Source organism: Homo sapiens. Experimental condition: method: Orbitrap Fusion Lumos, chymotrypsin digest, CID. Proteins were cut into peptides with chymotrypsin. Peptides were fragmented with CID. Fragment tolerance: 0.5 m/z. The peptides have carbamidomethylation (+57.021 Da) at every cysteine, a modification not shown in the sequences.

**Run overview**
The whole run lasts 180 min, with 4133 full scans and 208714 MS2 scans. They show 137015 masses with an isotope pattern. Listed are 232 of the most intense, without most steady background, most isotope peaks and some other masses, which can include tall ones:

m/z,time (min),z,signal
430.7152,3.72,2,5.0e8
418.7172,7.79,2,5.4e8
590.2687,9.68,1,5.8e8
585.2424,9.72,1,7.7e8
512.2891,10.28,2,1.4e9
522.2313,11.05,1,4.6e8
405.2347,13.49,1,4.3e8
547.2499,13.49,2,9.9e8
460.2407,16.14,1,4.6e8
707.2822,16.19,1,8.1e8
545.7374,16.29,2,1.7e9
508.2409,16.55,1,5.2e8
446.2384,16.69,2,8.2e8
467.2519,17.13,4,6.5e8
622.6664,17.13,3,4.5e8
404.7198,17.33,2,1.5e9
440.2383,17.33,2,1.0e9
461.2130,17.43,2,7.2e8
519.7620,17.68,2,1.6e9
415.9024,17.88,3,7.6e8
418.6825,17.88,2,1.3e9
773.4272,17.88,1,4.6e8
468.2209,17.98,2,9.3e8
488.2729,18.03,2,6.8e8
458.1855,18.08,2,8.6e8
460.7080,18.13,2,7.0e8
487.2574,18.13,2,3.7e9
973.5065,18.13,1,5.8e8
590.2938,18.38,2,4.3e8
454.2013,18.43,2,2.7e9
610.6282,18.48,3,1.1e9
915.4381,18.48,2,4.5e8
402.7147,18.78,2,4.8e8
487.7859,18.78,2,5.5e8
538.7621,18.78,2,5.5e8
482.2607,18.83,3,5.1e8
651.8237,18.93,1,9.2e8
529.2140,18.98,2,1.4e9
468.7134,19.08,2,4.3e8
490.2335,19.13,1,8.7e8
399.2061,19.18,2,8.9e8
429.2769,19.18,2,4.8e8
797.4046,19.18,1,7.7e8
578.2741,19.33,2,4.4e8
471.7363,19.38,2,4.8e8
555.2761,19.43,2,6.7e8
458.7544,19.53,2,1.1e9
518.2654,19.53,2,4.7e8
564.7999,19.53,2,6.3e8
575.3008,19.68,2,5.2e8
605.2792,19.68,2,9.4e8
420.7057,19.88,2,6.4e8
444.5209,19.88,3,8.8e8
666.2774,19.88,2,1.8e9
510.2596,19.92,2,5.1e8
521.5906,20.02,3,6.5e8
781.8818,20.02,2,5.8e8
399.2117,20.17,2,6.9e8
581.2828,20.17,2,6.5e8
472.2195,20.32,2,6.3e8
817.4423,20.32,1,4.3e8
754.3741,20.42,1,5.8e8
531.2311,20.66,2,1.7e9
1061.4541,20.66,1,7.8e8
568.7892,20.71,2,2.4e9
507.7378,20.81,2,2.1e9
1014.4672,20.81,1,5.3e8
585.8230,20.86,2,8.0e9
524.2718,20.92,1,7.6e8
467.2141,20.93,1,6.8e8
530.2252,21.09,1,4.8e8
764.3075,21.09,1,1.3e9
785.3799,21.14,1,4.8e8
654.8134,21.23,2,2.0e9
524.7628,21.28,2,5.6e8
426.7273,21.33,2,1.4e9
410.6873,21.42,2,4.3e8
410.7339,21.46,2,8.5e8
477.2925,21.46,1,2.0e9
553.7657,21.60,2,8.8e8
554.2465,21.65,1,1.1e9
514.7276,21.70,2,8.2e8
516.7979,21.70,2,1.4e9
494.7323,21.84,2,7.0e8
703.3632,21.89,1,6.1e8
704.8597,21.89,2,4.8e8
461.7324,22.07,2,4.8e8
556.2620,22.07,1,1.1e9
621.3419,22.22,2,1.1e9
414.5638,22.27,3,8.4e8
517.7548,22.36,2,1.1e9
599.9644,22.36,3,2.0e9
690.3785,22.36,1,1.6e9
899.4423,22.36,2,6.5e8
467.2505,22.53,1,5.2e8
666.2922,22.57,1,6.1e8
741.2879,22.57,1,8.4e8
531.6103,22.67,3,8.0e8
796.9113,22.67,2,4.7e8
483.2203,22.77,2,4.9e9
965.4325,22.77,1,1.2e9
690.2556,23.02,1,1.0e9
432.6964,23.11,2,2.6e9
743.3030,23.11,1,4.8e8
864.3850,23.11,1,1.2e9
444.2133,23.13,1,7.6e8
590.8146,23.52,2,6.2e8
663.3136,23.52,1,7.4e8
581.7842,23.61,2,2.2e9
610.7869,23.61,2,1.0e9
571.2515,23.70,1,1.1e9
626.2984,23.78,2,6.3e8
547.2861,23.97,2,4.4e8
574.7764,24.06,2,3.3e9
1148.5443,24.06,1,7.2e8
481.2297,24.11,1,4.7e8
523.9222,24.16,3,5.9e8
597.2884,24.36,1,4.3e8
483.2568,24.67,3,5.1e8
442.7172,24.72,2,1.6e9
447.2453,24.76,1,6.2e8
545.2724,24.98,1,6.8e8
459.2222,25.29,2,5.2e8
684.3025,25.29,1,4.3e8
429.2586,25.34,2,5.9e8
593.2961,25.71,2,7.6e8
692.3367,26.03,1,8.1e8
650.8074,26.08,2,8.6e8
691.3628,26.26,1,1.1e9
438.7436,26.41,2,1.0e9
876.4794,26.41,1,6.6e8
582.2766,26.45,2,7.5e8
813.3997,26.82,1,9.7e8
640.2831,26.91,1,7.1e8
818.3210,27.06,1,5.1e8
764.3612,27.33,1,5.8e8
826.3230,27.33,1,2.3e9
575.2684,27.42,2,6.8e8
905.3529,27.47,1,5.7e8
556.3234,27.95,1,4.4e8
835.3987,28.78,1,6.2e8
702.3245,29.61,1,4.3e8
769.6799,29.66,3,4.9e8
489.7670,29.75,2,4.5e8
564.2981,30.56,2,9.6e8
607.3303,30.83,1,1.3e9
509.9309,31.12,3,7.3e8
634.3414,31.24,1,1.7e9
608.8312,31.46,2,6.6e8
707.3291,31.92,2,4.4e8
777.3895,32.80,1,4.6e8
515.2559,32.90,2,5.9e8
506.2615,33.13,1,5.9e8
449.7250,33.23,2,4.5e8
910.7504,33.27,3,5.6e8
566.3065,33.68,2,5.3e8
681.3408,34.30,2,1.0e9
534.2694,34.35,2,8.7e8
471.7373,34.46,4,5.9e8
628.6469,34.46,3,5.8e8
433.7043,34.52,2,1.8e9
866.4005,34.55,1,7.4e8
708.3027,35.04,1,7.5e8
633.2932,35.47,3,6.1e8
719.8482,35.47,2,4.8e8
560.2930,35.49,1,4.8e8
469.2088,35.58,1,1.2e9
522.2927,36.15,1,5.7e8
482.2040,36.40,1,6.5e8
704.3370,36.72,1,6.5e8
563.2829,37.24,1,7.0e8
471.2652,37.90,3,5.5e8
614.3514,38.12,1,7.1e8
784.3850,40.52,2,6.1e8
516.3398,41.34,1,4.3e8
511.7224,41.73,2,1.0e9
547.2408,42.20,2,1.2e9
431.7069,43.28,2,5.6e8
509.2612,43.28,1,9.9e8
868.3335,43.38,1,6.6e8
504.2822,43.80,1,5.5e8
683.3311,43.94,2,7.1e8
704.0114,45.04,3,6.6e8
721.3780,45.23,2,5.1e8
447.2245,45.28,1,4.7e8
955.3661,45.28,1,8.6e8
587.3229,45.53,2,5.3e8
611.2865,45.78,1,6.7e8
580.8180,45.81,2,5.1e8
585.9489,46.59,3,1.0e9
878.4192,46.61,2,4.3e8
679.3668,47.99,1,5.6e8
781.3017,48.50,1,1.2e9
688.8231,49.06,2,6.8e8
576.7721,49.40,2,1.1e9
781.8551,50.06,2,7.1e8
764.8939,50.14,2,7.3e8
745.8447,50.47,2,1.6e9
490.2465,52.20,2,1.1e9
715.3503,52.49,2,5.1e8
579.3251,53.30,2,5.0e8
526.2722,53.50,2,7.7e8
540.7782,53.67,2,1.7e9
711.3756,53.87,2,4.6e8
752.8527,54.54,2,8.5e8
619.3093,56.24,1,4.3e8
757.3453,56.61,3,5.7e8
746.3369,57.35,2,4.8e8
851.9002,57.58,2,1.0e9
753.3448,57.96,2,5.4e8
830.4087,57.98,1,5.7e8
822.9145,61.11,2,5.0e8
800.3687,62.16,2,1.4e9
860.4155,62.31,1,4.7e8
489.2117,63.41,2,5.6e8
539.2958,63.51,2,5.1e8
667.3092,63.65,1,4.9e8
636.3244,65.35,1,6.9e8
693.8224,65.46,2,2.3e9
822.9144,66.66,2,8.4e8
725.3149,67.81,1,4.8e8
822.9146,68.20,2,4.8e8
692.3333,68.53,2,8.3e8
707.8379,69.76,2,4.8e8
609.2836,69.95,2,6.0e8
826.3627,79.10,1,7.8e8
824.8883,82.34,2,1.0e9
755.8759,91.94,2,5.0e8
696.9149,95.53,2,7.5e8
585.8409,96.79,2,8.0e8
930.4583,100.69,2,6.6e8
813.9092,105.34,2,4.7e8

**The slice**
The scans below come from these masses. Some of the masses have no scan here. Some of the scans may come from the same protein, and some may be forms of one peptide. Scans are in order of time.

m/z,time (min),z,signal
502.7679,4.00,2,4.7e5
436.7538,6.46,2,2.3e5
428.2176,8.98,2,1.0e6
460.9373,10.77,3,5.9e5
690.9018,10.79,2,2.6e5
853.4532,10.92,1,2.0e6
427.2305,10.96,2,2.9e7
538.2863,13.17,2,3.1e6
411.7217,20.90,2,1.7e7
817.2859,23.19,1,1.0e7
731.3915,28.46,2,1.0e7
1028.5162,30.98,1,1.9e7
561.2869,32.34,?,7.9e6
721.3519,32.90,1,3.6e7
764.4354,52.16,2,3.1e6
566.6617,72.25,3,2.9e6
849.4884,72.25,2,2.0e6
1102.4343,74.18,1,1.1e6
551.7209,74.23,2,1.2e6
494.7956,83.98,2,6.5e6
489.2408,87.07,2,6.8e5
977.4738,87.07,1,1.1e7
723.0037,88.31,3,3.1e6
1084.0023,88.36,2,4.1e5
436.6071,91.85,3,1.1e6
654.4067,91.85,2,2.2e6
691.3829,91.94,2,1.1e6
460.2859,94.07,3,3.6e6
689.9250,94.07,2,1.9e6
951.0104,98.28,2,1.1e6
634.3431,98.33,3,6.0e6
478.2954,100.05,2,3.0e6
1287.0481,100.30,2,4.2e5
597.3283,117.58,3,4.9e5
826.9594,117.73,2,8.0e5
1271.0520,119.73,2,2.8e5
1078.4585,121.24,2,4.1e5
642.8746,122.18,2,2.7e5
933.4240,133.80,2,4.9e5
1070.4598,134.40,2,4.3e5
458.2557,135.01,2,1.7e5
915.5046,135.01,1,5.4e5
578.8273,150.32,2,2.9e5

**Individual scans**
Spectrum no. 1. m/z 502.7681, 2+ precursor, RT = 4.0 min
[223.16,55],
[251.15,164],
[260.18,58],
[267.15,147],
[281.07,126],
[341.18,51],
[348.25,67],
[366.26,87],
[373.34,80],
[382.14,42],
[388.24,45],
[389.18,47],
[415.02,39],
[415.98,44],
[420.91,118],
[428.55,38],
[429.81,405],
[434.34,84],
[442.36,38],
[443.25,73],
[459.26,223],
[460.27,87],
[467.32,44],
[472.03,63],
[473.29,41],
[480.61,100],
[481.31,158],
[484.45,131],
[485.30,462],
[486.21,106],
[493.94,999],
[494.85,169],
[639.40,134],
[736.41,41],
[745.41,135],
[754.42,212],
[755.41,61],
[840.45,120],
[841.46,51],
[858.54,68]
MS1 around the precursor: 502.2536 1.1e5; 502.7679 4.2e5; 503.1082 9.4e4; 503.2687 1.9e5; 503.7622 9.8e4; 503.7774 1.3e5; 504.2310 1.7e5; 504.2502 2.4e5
Ion assignments:
- y2 +IQ, 260.18
- y3 +K, 388.24
- y5 +HN, 639.40
- y6 +D, 754.42
- y7(2+) +L, 434.34
- b2 +HL, 251.15
- b3 +D, 366.26
- b6 +HNK, 745.41
- b6(2+), 373.34
- b7 +I, 858.54
- b7(2+), 429.81
- y6-H2O, 736.41
- b3-H2O, 348.25
- b7-H2O, 840.45
- a2, 223.16
- b4-H2O or y4-NH3, 485.30
- precursor-H2O(2+), 493.94
- y6 13C, 755.41
What it could be: {"HLDHNKIQ": "99%"}
Source protein: Biglycan (BGN, P21810)

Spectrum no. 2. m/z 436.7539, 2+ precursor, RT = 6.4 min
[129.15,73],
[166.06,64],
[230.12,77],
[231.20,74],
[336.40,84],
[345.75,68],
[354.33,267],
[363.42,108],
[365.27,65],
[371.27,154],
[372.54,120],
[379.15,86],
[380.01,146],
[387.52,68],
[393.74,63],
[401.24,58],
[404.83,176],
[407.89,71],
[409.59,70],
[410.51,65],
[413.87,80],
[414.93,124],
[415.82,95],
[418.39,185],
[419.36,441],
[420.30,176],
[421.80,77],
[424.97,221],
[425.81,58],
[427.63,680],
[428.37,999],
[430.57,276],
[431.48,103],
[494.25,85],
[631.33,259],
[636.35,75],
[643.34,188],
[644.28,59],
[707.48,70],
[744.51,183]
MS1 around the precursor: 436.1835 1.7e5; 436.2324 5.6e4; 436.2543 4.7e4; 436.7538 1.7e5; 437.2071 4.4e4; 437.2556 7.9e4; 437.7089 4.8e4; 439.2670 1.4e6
Ion assignments:
- y1 +F, 166.06
- y3 +KA, 365.27
- y4 +E, 494.25
- y5 +H, 631.33
- y6 +I, 744.51
- b3 +KIH, 379.15
- b5 +EK, 636.35
- b6 +A, 707.48
- b6(2+), 354.33
- precursor-H2O(2+), 427.63
What it could be: {"KIHEKAF": "99%"}
Source protein: Biglycan (BGN, P21810)

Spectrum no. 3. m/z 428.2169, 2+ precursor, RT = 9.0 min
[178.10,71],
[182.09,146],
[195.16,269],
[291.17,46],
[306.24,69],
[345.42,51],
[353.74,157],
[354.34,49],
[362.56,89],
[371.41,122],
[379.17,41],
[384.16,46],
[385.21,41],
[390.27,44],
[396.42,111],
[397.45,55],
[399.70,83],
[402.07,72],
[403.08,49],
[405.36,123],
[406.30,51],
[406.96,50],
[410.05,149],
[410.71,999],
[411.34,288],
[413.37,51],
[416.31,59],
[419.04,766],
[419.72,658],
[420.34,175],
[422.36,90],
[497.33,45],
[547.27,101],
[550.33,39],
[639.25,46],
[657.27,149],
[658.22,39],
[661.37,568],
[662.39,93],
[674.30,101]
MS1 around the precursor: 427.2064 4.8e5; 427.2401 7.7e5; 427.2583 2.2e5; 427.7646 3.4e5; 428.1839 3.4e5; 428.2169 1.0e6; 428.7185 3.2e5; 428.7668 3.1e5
Ion assignments:
- y2 +RM, 306.24
- y4 +QI, 547.27
- y5 +N, 661.37
- y6(2+) +H, 399.70
- b2 +GH, 195.16
- b5 +NQI, 550.33
- b6(2+) +R, 353.74
- b3-H2O, 291.17
- y5 13C, 662.39
What it could be: {"GHNQIRM": "99%"}
Source protein: Biglycan (BGN, P21810)

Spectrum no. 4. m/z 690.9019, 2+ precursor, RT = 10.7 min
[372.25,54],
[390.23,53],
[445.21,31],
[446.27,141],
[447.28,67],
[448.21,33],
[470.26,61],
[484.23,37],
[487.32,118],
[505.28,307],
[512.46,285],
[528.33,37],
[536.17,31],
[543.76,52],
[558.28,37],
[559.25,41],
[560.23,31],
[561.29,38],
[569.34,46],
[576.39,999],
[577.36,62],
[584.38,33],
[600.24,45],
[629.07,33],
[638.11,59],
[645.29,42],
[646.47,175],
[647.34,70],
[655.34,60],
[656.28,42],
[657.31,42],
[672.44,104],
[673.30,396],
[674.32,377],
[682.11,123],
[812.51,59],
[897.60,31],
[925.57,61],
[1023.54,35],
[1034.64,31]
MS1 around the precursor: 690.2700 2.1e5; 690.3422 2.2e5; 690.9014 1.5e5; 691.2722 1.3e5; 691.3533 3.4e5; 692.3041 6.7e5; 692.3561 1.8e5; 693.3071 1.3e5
Ion assignments:
- y4, 484.23
- y7 +SKI, 812.51
- y8 +I, 925.57
- y10(2+) +NK, 584.38
- b5, 569.34
- b8 +SKI, 897.60
- b9 +H, 1034.64
- b11(2+) +EK, 646.47
- precursor-H2O(2+), 682.11
What it could be: {"VNNKISKIHEKA": "90%"}
Source protein: Biglycan (BGN, P21810)

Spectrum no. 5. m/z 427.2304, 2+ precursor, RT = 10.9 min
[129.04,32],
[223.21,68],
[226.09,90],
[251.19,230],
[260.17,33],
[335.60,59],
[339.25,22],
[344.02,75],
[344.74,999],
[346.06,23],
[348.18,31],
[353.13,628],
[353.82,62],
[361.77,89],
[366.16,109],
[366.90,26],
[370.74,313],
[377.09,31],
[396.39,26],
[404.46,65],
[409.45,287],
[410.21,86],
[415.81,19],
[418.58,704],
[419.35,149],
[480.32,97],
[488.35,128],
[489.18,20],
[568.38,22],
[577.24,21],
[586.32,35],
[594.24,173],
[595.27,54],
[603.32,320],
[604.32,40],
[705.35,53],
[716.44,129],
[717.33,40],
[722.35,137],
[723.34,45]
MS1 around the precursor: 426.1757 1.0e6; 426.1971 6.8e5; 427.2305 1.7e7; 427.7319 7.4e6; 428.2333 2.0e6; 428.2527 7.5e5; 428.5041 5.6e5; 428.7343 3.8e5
Ion assignments:
- y2 +KL, 260.17
- y4 +NN, 488.35
- y5 +D, 603.32
- y6 +L, 716.44
- b2 +HL, 251.19
- b3 +D, 366.16
- b4 +N, 480.32
- b5 +N, 594.24
- b6 +K, 722.35
- b6(2+), 361.77
- y5-NH3, 586.32
- b3-H2O, 348.18
- b5-NH3, 577.24
- b6-NH3, 705.35
- a2, 223.21
- precursor-H2O(2+), 418.58
- y4 13C, 489.18
- b5 13C, 595.27
- y5 13C, 604.32
- y6 13C, 717.33
- b6 13C, 723.34
What it could be: {"HLDNNKL": "99%"}
Source protein: Biglycan (BGN, P21810) (or a close relative)

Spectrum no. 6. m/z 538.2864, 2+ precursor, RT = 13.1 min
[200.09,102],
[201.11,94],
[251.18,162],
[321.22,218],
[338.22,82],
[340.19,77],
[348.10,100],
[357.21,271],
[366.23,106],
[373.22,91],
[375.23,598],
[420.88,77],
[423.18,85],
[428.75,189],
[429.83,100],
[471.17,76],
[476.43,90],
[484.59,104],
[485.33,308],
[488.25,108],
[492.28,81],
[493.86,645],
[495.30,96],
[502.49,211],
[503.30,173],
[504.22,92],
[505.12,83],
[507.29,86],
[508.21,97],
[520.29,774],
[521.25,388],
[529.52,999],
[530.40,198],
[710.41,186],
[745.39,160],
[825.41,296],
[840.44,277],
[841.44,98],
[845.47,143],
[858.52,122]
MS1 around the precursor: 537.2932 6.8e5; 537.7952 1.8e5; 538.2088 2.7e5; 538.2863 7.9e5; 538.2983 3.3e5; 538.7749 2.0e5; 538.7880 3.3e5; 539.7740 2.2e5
Compared with scan 1, this peptide measures about 71.04 Da heavier. Recurring here: that scan's b2, b3, b6 and b7. Shifted by that mass: that scan's y5 to 710.41 (y6 here), y6 to 825.41 (y7 here).
Ion assignments:
- y6, 710.41
- y7 +D, 825.41
- b2 +HL, 251.18
- b3 +D, 366.23
- b6 +HNK, 745.39
- b7 +I, 858.52
- b8(2+) +Q, 493.86
- y2-H2O, 200.09
- b3-H2O, 348.10
- b7-H2O, 840.44
- b7-H2O(2+), 420.88
- a3, 338.22
- precursor-H2O(2+), 529.52
What it could be: {"HLDHNKIQA": "99%"}
Source protein: Biglycan (BGN, P21810)

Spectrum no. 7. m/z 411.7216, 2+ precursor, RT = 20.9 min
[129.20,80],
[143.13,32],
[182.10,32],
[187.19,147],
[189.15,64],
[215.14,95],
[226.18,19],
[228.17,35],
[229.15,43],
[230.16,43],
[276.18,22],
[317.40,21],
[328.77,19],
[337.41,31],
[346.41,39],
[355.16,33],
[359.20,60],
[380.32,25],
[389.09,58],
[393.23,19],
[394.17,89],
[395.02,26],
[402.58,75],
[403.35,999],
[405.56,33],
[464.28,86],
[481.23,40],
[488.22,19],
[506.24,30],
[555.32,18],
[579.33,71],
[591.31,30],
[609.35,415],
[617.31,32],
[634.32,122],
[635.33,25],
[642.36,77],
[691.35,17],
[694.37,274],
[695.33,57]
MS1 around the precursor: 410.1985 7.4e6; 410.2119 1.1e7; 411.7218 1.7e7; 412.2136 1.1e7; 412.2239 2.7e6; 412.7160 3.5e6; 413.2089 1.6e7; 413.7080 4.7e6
Ion assignments:
- y2 +GL, 189.15
- y4 +FK, 464.28
- y5 +D, 579.33
- y6 +D, 694.37
- b3 +KDD, 359.20
- b4 +F, 506.24
- b5 +K, 634.32
- b6 +G, 691.35
- b2-H2O, 226.18
- b4-H2O, 488.22
- b5-NH3, 617.31
- b5 13C, 635.33
- y6 13C, 695.33
What it could be: {"KDDFKGL": "99%"}
Source protein: Biglycan (BGN, P21810)

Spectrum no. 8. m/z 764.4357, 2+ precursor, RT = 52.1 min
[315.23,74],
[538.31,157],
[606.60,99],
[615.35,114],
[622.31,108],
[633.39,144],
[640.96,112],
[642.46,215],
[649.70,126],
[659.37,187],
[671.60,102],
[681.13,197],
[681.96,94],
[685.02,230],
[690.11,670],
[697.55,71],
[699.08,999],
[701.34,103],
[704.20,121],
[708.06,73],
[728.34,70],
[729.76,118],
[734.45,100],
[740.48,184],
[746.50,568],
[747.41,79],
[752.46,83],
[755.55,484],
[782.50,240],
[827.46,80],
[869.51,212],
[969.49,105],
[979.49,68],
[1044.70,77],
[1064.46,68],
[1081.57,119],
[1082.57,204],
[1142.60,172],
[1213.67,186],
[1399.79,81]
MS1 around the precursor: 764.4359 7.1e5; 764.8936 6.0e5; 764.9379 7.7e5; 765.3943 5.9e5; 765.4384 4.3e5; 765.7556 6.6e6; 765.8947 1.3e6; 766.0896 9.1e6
Ion assignments:
- y6, 659.37
- y7 +S, 746.50
- y11, 1213.67
- y13 +SV, 1399.79
- b3 +KSV, 315.23
- b7, 782.50
- b8 +S, 869.51
- b10 +PD, 1081.57
- b12(2+) +TT, 642.46
- b13(2+) +L, 699.08
- y7-H2O, 728.34
- b10-NH3, 1064.46
- b13-H2O(2+), 690.11
- precursor-H2O(2+), 755.55
- y7 13C, 747.41
What it could be: {"KSVPKEISPDTTLL": "99%"}
Source protein: Biglycan (BGN, P21810)

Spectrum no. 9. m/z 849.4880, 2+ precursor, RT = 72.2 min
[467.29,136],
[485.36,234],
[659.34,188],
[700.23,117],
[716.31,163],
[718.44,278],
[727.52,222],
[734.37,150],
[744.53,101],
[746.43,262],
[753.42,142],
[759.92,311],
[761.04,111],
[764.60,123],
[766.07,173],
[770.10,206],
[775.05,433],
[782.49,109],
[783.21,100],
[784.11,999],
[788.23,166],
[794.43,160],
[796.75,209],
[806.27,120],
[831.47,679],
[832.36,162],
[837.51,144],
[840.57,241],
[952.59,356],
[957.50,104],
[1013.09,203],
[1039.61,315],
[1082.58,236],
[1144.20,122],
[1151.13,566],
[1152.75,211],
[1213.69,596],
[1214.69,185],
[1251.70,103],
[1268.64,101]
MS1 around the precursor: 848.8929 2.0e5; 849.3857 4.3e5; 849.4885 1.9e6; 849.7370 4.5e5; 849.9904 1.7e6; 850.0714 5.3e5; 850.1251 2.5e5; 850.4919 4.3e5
Compared with scan 8, this peptide measures about 170.10 Da heavier. The peaks in common include scan 8's y6, y7 and y11. Moved by the same mass, divided by the ion's charge: that scan's b3 to 485.36 (b5 here), b7 to 952.59 (b9 here), b8 to 1039.61 (b10 here), b10 to 1251.70 (b12 here), b12(2+) to 727.52 (b14(2+) here).
Ion assignments:
- y6, 659.34
- y7 +S, 746.43
- y11, 1213.69
- y14(2+) +KSV, 764.60
- b5, 485.36
- b9, 952.59
- b10 +S, 1039.61
- b12 +PD, 1251.70
- b14(2+) +TT, 727.52
- b15(2+) +L, 784.11
- b5-H2O, 467.29
- precursor-H2O(2+), 840.57
- y11 13C, 1214.69
What it could be: {"GLKSVPKEISPDTTLL": "99%"}
Source protein: Biglycan (BGN, P21810)

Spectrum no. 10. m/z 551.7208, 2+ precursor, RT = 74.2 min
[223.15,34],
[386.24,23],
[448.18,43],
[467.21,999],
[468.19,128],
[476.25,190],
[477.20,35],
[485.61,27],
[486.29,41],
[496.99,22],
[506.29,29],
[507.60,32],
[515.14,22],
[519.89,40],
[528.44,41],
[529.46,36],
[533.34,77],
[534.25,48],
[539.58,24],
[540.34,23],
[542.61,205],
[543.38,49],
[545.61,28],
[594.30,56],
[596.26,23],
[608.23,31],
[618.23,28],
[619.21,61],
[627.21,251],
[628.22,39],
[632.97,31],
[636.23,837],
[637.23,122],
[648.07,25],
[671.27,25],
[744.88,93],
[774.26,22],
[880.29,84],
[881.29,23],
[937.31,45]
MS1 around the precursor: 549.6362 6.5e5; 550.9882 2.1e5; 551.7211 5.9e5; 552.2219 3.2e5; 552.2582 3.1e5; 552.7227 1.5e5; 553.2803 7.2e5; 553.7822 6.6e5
Ion assignments:
- y2 +GF, 223.15
- y4 +PM[Oxidation], 467.21
- y5 +C, 627.21
- y6 +F, 774.26
- b4, 476.25
- b5 +C, 636.23
- b7 +PM[Oxidation], 880.29
- b8 +G, 937.31
- b5-H2O, 618.23
- b5-NH3, 619.21
- a4, 448.18
- a5, 608.23
- precursor-H2O(2+), 542.61
- y4 13C, 468.19
- b4 13C, 477.20
- y5 13C, 628.22
- b5 13C, 637.23
- b7 13C, 881.29
What it could be: {"VNDFCPM[Oxidation]GF": "98%"}
Source protein: Biglycan (BGN, P21810)

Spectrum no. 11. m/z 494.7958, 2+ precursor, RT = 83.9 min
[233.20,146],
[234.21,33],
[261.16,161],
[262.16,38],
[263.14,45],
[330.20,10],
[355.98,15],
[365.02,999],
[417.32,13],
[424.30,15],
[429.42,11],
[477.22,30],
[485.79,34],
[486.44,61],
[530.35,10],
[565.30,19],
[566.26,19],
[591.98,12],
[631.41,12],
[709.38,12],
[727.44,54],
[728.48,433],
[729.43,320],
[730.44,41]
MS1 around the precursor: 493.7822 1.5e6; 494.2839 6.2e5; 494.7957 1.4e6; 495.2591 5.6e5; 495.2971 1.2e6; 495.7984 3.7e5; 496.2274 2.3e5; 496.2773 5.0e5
Ion assignments:
- y3 +REL, 417.32
- y6 +PTL, 728.48
- a2, 233.20
- y2 or b2, 261.16
- y6(2+) or b6(2+), 365.02
- precursor-H2O(2+), 485.79
What it could be: {"FLPTLREL": "99%"}
Source protein: Biglycan (BGN, P21810)

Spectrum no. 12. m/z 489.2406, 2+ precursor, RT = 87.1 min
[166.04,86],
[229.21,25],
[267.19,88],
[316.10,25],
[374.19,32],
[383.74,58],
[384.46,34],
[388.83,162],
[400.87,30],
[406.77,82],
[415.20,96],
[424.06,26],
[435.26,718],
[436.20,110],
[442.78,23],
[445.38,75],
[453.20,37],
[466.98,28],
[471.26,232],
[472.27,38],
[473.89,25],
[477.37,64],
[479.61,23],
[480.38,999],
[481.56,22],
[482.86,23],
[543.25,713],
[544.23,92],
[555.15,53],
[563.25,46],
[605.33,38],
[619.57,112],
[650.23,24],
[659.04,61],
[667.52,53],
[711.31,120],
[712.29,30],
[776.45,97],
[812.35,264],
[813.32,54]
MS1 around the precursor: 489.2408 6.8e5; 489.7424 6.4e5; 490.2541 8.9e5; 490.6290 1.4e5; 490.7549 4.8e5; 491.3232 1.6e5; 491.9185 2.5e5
Ion assignments:
- y1 +F, 166.04
- y2 +T, 267.19
- y4 +PA, 435.26
- y5 +Q, 563.25
- b2 +WE, 316.10
- b3 +V, 415.20
- b4 +Q, 543.25
- b6 +PA, 711.31
- b7 +T, 812.35
- precursor-H2O(2+), 480.38
- y4 13C, 436.20
- b4 13C, 544.23
- b6 13C, 712.29
- b7 13C, 813.32
What it could be: {"WEVQPATF": "85%"}
Source protein: Biglycan (BGN, P21810)

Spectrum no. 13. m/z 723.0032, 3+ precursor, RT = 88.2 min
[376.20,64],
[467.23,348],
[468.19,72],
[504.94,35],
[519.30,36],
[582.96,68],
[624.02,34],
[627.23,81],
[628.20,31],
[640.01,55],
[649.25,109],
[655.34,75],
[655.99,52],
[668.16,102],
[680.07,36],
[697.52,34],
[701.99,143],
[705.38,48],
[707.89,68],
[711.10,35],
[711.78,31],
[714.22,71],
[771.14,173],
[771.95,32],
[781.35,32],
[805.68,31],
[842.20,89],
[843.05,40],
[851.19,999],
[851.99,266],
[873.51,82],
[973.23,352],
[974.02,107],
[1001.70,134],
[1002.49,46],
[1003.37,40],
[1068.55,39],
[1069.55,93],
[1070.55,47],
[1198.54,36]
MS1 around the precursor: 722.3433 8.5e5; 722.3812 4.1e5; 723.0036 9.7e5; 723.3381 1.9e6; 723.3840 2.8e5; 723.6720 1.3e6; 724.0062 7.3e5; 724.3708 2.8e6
Ion assignments:
- y4, 467.23
- y5 +C, 627.23
- b7, 781.35
- b9(2+) +KV, 504.94
- b11(2+) +GV, 582.96
- b12(2+) +N, 640.01
- b13(2+) +D, 697.52
- b14(2+) +F, 771.14
- b15(2+) +C, 851.19
- b17(2+) +PM[Oxidation], 973.23
- b17(3+), 649.25
- b18(2+) +G, 1001.70
- b18(3+), 668.16
- y4 13C, 468.19
- y5 13C, 628.20
What it could be: {"LHSN[Deamidated]NITKVGVNDFCPM[Oxidation]GF": "45%", "LHSNN[Deamidated]ITKVGVNDFCPM[Oxidation]GF": "45%"}
Source protein: Biglycan (BGN, P21810)

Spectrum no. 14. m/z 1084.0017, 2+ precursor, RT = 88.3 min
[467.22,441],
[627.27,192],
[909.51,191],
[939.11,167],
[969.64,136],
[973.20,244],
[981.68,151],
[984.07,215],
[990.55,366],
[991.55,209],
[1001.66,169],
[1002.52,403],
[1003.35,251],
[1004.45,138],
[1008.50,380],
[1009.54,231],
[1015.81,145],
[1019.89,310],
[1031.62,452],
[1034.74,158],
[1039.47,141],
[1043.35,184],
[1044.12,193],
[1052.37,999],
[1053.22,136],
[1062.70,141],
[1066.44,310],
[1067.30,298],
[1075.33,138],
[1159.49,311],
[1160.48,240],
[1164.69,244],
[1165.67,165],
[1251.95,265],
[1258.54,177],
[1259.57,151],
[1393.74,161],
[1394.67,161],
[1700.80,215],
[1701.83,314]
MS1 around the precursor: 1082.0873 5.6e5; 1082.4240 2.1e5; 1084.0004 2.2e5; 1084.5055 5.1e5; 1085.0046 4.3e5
Ion assignments:
- y4, 467.22
- y5 +C, 627.27
- y8 +NDF, 1003.35
- y10 +GV, 1159.49
- y11 +V, 1258.54
- b8, 909.51
- b9 +V, 1008.50
- b11 +GV, 1164.69
- b13 +ND, 1393.74
- b15 +FC, 1700.80
- b17(2+) +PM[Oxidation], 973.20
- b18(2+) +G, 1001.66
- b9-H2O, 990.55
- precursor-H2O(2+), 1075.33
- y8 13C, 1004.45
- b9 13C, 1009.54
- y10 13C, 1160.48
- b11 13C, 1165.67
- y11 13C, 1259.57
- b13 13C, 1394.67
What it could be: {"LHSNN[Deamidated]ITKVGVNDFCPM[Oxidation]GF": "30%", "LHSN[Deamidated]NITKVGVNDFCPM[Oxidation]GF": "20%"}
Source protein: Biglycan (BGN, P21810), if the peptide is right

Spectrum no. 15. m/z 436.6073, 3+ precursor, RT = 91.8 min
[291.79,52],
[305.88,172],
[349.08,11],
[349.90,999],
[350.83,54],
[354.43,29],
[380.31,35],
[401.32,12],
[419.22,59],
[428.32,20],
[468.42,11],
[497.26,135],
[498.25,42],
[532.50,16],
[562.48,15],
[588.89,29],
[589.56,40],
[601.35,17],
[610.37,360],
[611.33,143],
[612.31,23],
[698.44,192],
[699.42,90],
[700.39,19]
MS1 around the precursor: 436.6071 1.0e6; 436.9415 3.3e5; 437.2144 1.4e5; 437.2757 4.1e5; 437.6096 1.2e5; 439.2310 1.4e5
Ion assignments:
- y6, 698.44
- y6(2+), 349.90
- b5, 497.26
- b6 +L, 610.37
- b6(2+), 305.88
- b7(2+) +P, 354.43
- b11(2+), 588.89
- b5 13C, 498.25
- b6 13C, 611.33
- y6 13C, 699.42
What it could be: {"RVPSGLPDLKLL": "99%"}
Source protein: Biglycan (BGN, P21810)

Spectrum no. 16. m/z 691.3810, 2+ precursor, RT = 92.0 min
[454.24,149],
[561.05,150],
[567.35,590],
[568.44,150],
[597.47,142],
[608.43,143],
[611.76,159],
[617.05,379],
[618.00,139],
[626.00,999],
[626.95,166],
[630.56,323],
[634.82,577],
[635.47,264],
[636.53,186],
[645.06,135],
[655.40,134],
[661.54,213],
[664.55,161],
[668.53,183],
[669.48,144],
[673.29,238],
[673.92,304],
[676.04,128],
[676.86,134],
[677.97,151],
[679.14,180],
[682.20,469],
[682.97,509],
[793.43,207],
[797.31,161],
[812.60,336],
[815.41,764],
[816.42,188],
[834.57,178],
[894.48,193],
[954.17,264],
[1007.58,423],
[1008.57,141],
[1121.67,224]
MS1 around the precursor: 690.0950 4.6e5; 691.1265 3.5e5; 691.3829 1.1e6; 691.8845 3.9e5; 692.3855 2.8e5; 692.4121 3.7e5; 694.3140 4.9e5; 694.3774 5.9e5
Ion assignments:
- y7, 815.41
- y11(2+), 634.82
- b4, 454.24
- b5 +L, 567.35
- b6 +P, 664.55
- b7 +E, 793.43
- b8 +T, 894.48
- b9 +L, 1007.58
- b10 +N, 1121.67
- b11(2+) or y11-H2O(2+), 626.00
- precursor-H2O(2+), 682.20
- b5 13C, 568.44
- y7 13C, 816.42
- b9 13C, 1008.57
What it could be: {"IPKDLPETLNEL": "99%"}
Source protein: Biglycan (BGN, P21810)

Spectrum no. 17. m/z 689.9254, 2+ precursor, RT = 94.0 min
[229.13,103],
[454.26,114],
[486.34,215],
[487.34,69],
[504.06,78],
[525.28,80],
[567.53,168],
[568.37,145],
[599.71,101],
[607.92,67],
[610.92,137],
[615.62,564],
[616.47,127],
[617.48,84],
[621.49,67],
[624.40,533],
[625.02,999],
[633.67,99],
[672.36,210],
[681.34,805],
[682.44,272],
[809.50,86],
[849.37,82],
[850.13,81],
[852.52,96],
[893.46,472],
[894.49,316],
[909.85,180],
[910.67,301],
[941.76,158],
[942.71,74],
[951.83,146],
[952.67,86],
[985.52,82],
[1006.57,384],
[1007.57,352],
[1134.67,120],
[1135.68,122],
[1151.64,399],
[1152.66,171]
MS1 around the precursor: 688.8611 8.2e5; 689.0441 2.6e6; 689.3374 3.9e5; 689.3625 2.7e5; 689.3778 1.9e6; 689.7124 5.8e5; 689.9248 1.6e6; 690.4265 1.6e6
Ion assignments:
- y4, 486.34
- y11, 1151.64
- b9, 893.46
- b10 +L, 1006.57
- b10(2+), 504.06
- b11 +K, 1134.67
- b12(2+) +L, 624.40
- y4 13C, 487.34
- b9 13C, 894.49
- y11 13C, 1152.66
What it could be: {"ARVPSGLPDLKLL": "99%"}
Source protein: Biglycan (BGN, P21810)

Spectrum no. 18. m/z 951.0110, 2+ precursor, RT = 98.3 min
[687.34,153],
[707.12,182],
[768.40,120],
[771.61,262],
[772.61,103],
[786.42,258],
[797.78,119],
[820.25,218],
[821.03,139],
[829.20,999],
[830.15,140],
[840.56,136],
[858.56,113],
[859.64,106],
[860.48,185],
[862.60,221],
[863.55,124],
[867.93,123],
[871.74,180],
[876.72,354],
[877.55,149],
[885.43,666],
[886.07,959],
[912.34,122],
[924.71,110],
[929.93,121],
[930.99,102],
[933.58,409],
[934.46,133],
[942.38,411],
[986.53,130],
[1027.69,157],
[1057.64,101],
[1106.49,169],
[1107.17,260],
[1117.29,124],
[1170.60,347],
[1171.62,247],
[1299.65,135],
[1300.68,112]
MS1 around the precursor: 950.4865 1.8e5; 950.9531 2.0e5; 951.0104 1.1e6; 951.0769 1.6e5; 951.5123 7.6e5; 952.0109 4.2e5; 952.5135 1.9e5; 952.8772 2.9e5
Ion assignments:
- y13(2+), 768.40
- b7, 858.56
- b8 +Q, 986.53
- b9 +A, 1057.64
- b10 +I, 1170.60
- b11 +E, 1299.65
- b14(2+) +LED, 829.20
- b15(2+) +L, 885.43
- b7-H2O, 840.56
- precursor-H2O(2+), 942.38
- b10 13C, 1171.62
- b11 13C, 1300.68
What it could be: {"HLDHNKIQAIELEDLL": "99%"}
Source protein: Biglycan (BGN, P21810)

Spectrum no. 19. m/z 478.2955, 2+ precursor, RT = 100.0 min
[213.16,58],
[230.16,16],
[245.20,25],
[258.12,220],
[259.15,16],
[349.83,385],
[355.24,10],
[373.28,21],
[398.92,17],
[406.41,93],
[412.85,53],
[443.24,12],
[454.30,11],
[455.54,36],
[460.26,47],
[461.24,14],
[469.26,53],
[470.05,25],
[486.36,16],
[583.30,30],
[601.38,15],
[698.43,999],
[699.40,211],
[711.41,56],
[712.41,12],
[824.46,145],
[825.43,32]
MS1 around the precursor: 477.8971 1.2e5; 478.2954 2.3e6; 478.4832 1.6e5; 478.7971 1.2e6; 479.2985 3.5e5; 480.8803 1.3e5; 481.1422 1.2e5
Relative to scan 15, this peptide measures about 352.22 Da lighter. The peaks in common include that scan's y6 and y6(2+). Shifted by that mass, divided by the ion's charge: that scan's b6 to 258.12 (b3 here), b11(2+) to 412.85 (b8(2+) here).
Ion assignments:
- y2 +LL, 245.20
- y3 +K, 373.28
- y6 +PDL, 698.43
- y6(2+), 349.83
- y7(2+) +L, 406.41
- b3 +SGL, 258.12
- b6 +PDL, 583.30
- b7 +K, 711.41
- b8 +L, 824.46
- b8(2+), 412.85
- a3, 230.16
- y6 13C, 699.40
- b7 13C, 712.41
- b8 13C, 825.43
What it could be: {"SGLPDLKLL": "99%"}
Source protein: Biglycan (BGN, P21810)

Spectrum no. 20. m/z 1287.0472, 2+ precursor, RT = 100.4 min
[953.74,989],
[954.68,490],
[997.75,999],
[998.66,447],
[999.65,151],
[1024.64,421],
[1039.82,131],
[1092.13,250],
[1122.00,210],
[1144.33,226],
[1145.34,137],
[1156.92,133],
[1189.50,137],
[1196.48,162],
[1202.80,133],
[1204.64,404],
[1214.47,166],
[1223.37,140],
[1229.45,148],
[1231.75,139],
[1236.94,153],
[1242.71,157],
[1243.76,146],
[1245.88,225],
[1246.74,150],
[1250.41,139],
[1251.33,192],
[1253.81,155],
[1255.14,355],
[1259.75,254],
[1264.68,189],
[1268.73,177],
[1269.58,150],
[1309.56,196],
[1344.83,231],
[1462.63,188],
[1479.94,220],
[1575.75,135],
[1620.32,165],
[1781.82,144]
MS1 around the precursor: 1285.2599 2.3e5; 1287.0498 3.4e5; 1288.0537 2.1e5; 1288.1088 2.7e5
Ion assignments:
- y12, 1264.68
- b11, 1309.56
- b19(2+), 1092.13
- b22(2+) +PGA, 1204.64
What it could be: {"RNM[Oxidation]NCIEM[Oxidation]GGNPLENSGFEPGAF": "60%"}
Source protein: Biglycan (BGN, P21810), if the peptide is right

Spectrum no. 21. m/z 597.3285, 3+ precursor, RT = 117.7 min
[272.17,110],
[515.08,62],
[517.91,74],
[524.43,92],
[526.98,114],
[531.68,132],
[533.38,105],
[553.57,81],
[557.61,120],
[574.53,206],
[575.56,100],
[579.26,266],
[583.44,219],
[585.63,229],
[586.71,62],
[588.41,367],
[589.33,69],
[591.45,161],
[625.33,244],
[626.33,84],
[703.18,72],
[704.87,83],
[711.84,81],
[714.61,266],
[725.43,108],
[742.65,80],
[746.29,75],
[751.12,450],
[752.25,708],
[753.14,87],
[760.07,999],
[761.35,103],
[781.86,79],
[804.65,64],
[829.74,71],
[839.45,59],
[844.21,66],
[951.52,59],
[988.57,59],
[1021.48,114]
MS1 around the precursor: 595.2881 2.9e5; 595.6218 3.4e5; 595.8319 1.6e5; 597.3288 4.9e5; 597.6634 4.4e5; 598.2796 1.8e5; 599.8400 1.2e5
Ion assignments:
- y5, 625.33
- y7 +TL, 839.45
- y9(2+) +PE, 533.38
- y12(2+) +KDL, 711.84
- y13(2+) +P, 760.07
- b3 +TGI, 272.17
- b7, 725.43
- b9 +PE, 951.52
- b10(2+) +T, 526.98
- b11(2+) +L, 583.44
- b13(2+) +NE, 704.87
- b14(2+) +L, 761.35
- y9-H2O(2+), 524.43
- y13-H2O(2+), 751.12
- b10-H2O(2+), 517.91
- b11-H2O(2+), 574.53
- precursor-H2O(3+), 591.45
- y5 13C, 626.33
What it could be: {"TGIPKDLPETLNELHL": "99%"}
Source protein: Biglycan (BGN, P21810)

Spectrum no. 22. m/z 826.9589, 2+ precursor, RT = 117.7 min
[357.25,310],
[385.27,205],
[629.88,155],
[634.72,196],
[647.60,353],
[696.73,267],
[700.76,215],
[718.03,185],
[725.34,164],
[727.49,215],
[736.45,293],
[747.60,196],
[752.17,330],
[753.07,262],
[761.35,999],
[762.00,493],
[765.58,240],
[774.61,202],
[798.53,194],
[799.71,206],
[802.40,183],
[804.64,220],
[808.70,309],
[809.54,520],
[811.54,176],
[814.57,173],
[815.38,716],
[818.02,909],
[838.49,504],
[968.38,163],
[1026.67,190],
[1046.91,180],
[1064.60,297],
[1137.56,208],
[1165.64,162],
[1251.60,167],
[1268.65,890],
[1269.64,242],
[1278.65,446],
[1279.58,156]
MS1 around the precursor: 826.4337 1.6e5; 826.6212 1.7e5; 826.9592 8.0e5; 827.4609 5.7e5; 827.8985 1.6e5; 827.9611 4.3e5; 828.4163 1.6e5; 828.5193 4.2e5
Relative to scan 16, the neutral mass is about 271.16 Da heavier. Recurring here: scan 16's y7. Moved by the same mass: scan 16's b4 to 725.34 (b7 here), b5 to 838.49 (b8 here), b7 to 1064.60 (b10 here), b8 to 1165.64 (b11 here), b9 to 1278.65 (b12 here).
Ion assignments:
- y7, 815.38
- y11, 1268.65
- b4, 385.27
- b7 +PKD, 725.34
- b8 +L, 838.49
- b10 +PE, 1064.60
- b11 +T, 1165.64
- b12 +L, 1278.65
- y11-NH3, 1251.60
- a4, 357.25
- b14(2+) or y14-H2O(2+), 761.35
- precursor-H2O(2+), 818.02
- y11 13C, 1269.64
- b12 13C, 1279.58
What it could be: {"LTGIPKDLPETLNEL": "99%"}
Source protein: Biglycan (BGN, P21810)

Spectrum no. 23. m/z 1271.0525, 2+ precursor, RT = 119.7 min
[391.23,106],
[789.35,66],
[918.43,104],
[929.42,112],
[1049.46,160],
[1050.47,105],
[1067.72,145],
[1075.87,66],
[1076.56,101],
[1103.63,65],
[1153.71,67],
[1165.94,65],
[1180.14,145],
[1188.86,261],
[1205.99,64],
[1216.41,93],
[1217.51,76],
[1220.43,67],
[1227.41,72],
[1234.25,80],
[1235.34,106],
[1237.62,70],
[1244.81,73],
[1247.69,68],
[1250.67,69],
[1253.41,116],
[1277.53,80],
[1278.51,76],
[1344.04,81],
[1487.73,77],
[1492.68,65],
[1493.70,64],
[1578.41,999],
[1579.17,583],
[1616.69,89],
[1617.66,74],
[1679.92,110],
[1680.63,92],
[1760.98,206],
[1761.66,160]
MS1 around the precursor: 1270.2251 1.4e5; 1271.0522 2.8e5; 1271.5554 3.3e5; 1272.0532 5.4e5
Ion assignments:
- y4, 391.23
- y15, 1492.68
- b6, 789.35
- b7 +E, 918.43
- b8 +M, 1049.46
- b11 +GGN, 1277.53
- b13 +PL, 1487.73
- b14 +E, 1616.69
- b22(2+), 1188.86
- y12-NH3, 1247.69
- b8 13C, 1050.47
- b11 13C, 1278.51
- y15 13C, 1493.70
- b14 13C, 1617.66
What it could be: {"RNMNCIEMGGNPLENSGFEPGAF": "90%"}
Source protein: Biglycan (BGN, P21810)

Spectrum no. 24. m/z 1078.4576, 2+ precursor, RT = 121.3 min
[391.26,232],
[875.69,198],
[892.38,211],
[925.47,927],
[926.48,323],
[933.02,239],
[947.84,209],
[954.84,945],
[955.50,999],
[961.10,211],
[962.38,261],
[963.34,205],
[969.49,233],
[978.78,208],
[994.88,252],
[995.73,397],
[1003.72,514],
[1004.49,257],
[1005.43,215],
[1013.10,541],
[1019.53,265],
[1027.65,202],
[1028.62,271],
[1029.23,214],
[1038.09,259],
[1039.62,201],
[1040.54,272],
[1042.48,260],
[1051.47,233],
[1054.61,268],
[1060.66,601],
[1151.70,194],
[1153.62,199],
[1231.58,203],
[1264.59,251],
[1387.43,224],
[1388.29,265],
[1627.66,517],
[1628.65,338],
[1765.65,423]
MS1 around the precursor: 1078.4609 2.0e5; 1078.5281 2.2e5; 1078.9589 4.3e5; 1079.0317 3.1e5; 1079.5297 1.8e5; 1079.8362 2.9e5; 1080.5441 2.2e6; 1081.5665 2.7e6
Against scan 23, this peptide measures about 385.19 Da lighter. Recurring here: scan 23's y4. Moved by the same mass: scan 23's b11 to 892.38 (b8 here), b14 to 1231.58 (b11 here).
Ion assignments:
- y4, 391.26
- y9, 925.47
- y10 +E, 1054.61
- y12 +PL, 1264.59
- b8, 892.38
- b11 +PLE, 1231.58
- b16, 1765.65
- y9 13C, 926.48
What it could be: {"NCIEM[Oxidation]GGNPLENSGFEPGAF": "60%"}
Source protein: Biglycan (BGN, P21810), if the peptide is right

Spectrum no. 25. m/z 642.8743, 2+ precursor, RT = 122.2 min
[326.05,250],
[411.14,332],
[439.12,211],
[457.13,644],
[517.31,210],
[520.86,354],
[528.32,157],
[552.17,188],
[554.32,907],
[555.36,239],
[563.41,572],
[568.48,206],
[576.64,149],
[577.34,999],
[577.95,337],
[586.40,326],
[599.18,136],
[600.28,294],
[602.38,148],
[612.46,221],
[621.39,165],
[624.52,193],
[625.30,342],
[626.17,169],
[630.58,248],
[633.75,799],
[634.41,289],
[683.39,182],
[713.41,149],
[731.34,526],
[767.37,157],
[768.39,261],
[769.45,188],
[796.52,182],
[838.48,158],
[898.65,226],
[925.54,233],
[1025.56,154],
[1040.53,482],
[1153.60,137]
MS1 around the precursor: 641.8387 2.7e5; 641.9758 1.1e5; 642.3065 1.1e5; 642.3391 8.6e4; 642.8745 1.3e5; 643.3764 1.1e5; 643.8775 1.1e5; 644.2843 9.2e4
Relative to scan 18, this peptide measures about 616.27 Da lighter. Moved by the same mass, divided by the ion's charge: that scan's b10 to 554.32 (b5 here), b11 to 683.39 (b6 here), b14(2+) to 520.86 (b9(2+) here), b15(2+) to 577.34 (b10(2+) here).
Ion assignments:
- y5, 602.38
- y6 +E, 731.34
- b5, 554.32
- b6 +E, 683.39
- b7 +L, 796.52
- b8 +E, 925.54
- b9 +D, 1040.53
- b9(2+), 520.86
- b10 +L, 1153.60
- b10(2+), 577.34
- y6-H2O, 713.41
- y9-H2O, 1025.56
- precursor-H2O(2+), 633.75
- b5 13C, 555.36
What it could be: {"KIQAIELEDLL": "99%"}
Source protein: Biglycan (BGN, P21810)

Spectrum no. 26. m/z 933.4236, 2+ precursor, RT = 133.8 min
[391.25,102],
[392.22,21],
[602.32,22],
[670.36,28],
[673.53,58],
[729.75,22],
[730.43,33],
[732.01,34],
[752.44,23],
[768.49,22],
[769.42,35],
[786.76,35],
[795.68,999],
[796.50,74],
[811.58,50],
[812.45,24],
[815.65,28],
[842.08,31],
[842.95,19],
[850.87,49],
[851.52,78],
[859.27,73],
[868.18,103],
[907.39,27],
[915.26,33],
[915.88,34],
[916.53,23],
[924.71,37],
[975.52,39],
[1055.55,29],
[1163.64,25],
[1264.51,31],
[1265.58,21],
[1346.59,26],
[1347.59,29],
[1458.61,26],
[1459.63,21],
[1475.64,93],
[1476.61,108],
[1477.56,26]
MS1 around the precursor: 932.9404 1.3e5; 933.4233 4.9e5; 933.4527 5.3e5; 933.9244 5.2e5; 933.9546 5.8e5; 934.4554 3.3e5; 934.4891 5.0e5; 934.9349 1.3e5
Ion assignments:
- y4, 391.25
- y8, 811.58
- y12, 1264.51
- b6, 602.32
- b10, 1055.55
- b13 +SGF, 1346.59
- b14 +E, 1475.64
- y9-H2O, 907.39
- y17-H2O(2+), 868.18
- b8-NH3, 795.68
- b14-NH3, 1458.61
- y4 13C, 392.22
- b8-NH3 13C, 796.50
- y12 13C, 1265.58
- b14-NH3 13C, 1459.63
What it could be: {"IEMGGNPLENSGFEPGAF": "90%"}
Source protein: Biglycan (BGN, P21810)

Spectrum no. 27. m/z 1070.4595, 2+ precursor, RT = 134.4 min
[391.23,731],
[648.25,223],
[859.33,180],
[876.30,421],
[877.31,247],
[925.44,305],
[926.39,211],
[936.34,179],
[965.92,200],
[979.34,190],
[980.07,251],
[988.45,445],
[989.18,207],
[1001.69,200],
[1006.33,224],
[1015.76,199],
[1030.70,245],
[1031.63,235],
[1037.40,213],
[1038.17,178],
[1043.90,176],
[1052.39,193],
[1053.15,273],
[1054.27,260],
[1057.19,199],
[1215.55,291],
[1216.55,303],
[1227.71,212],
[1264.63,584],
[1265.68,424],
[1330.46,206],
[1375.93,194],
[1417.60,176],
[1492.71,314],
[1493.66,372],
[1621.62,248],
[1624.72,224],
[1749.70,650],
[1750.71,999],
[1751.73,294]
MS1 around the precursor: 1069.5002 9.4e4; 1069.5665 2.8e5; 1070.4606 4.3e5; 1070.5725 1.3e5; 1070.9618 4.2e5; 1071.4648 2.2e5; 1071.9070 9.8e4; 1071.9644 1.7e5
Compared with scan 26, the neutral mass is about 274.07 Da heavier. Shared peaks include scan 26's y4 and y12. Shifted by that mass: scan 26's b6 to 876.30 (b8 here), b14 to 1749.70 (b16 here).
Ion assignments:
- y4, 391.23
- y9, 925.44
- y12 +PLE, 1264.63
- y15 +GGN, 1492.71
- b5, 648.25
- b8 +GGN, 876.30
- b11 +PLE, 1215.55
- b16, 1749.70
- y10-NH3, 1037.40
- y14-H2O, 1417.60
- b8-NH3, 859.33
- b8 13C, 877.31
- y9 13C, 926.39
- y12 13C, 1265.68
What it could be: {"NCIEMGGNPLENSGFEPGAF": "90%"}
Source protein: Biglycan (BGN, P21810)

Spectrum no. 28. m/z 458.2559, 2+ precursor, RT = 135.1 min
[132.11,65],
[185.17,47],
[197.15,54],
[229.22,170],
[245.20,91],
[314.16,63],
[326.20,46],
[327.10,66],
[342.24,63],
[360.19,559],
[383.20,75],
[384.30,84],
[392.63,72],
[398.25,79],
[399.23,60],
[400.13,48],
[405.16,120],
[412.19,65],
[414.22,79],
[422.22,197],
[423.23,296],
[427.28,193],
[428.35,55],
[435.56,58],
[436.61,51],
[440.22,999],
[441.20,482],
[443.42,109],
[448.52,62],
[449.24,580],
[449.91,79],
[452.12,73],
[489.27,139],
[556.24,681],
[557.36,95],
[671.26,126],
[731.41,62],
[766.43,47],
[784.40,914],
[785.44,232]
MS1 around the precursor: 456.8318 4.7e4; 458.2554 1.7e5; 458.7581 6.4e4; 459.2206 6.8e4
Compared with scan 25, this peptide measures about 369.24 Da lighter. Shared peaks include that scan's y6. Moved by the same mass: that scan's b5 to 185.17 (b2 here), b6 to 314.16 (b3 here), b7 to 427.28 (b4 here), b8 to 556.24 (b5 here), b9 to 671.26 (b6 here).
Ion assignments:
- y1 +L, 132.11
- y2 +L, 245.20
- y3 +D, 360.19
- y4 +E, 489.27
- y6 +EL, 731.41
- b2 +AI, 185.17
- b3 +E, 314.16
- b4 +L, 427.28
- b5 +E, 556.24
- b6 +D, 671.26
- b7 +L, 784.40
- y3-H2O, 342.24
- b7-H2O, 766.43
- precursor-H2O(2+), 449.24
- b4 13C, 428.35
- b5 13C, 557.36
- b7 13C, 785.44
What it could be: {"AIELEDLL": "99%"}
Source protein: Biglycan (BGN, P21810)

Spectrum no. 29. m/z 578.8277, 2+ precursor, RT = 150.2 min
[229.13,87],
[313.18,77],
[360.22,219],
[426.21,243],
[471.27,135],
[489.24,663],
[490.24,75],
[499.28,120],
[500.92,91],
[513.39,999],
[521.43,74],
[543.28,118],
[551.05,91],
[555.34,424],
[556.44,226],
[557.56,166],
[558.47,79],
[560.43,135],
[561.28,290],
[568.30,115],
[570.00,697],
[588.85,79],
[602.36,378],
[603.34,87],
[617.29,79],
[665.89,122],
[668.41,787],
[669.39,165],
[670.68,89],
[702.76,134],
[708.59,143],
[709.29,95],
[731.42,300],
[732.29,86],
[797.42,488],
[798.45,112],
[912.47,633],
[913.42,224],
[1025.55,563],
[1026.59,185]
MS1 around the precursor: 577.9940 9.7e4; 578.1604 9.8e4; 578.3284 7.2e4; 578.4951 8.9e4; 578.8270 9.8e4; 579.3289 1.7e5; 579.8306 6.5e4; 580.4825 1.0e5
Against scan 25, the neutral mass is about 128.09 Da lighter. Shared peaks include scan 25's y5 and y6. Moved by the same mass: that scan's b5 to 426.21 (b4 here), b6 to 555.34 (b5 here), b7 to 668.41 (b6 here), b8 to 797.42 (b7 here), b9 to 912.47 (b8 here).
Ion assignments:
- y3 +DLL, 360.22
- y4 +E, 489.24
- y5 +L, 602.36
- y6 +E, 731.42
- b3 +IQA, 313.18
- b4 +I, 426.21
- b5 +E, 555.34
- b6 +L, 668.41
- b7 +E, 797.42
- b8 +D, 912.47
- b9 +L, 1025.55
- y4-H2O, 471.27
- precursor-H2O(2+), 570.00
- y4 13C, 490.24
- y5 13C, 603.34
- b6 13C, 669.39
- y6 13C, 732.29
- b7 13C, 798.45
- b8 13C, 913.42
- b9 13C, 1026.59
What it could be: {"IQAIELEDLL": "99%"}
Source protein: Biglycan (BGN, P21810)

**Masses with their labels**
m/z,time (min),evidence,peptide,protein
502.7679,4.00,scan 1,HLDHNKIQ,BGN
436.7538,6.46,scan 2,KIHEKAF,BGN
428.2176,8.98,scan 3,GHNQIRM,BGN
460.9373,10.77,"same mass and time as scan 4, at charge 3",VNNKISKIHEKA,BGN
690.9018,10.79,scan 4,VNNKISKIHEKA,BGN
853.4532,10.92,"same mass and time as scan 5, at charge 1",HLDNNKL,BGN (or a close relative)
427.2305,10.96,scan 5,HLDNNKL,BGN (or a close relative)
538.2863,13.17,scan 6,HLDHNKIQA,BGN
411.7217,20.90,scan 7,KDDFKGL,BGN
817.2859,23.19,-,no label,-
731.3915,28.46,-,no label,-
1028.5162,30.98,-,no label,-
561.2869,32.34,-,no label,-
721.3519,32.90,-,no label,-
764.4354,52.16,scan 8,KSVPKEISPDTTLL,BGN
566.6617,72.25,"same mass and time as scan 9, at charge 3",GLKSVPKEISPDTTLL,BGN
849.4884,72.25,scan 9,GLKSVPKEISPDTTLL,BGN
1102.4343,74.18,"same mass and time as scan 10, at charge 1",VNDFCPM[Oxidation]GF,BGN
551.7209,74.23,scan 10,VNDFCPM[Oxidation]GF,BGN
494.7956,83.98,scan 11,FLPTLREL,BGN
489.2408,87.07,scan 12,WEVQPATF,BGN
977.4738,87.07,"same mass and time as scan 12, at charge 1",WEVQPATF,BGN
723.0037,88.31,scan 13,LHSN[Deamidated]NITKVGVNDFCPM[Oxidation]GF (site uncertain),BGN
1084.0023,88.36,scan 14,LHSNN[Deamidated]ITKVGVNDFCPM[Oxidation]GF (only a guess),"BGN, if the peptide is right"
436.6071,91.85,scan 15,RVPSGLPDLKLL,BGN
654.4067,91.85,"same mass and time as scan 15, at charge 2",RVPSGLPDLKLL,BGN
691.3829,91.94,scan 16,IPKDLPETLNEL,BGN
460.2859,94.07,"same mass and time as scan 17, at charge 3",ARVPSGLPDLKLL,BGN
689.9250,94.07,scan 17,ARVPSGLPDLKLL,BGN
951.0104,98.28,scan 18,HLDHNKIQAIELEDLL,BGN
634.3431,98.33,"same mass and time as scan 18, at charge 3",HLDHNKIQAIELEDLL,BGN
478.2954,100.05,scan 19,SGLPDLKLL,BGN
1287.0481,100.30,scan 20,RNM[Oxidation]NCIEM[Oxidation]GGNPLENSGFEPGAF (uncertain),"BGN, if the peptide is right"
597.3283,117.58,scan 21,TGIPKDLPETLNELHL,BGN
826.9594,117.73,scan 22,LTGIPKDLPETLNEL,BGN
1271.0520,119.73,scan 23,RNMNCIEMGGNPLENSGFEPGAF,BGN
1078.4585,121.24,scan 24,NCIEM[Oxidation]GGNPLENSGFEPGAF (uncertain),"BGN, if the peptide is right"
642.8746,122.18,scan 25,KIQAIELEDLL,BGN
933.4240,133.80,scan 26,IEMGGNPLENSGFEPGAF,BGN
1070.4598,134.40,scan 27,NCIEMGGNPLENSGFEPGAF,BGN
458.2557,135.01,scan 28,AIELEDLL,BGN
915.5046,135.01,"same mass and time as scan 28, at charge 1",AIELEDLL,BGN
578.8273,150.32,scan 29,IQAIELEDLL,BGN

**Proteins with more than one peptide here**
- Scans 1, 2, 3, 4, 5, 6, 7, 8, 9, 10, 11, 12, 13, 15, 16, 17, 18, 19, 21, 22, 23, 25, 26, 27, 28 and 29: 26 peptides of Biglycan (BGN, P21810). These scans cover residues 80-95, 107-113, 122-134, 183-205, 220-250, 261-267, 275-302, 307-325 and 345-352 of its 368 residues. 1 of the peptides could also come from a close relative. Scans 14, 20 and 24 may belong here too.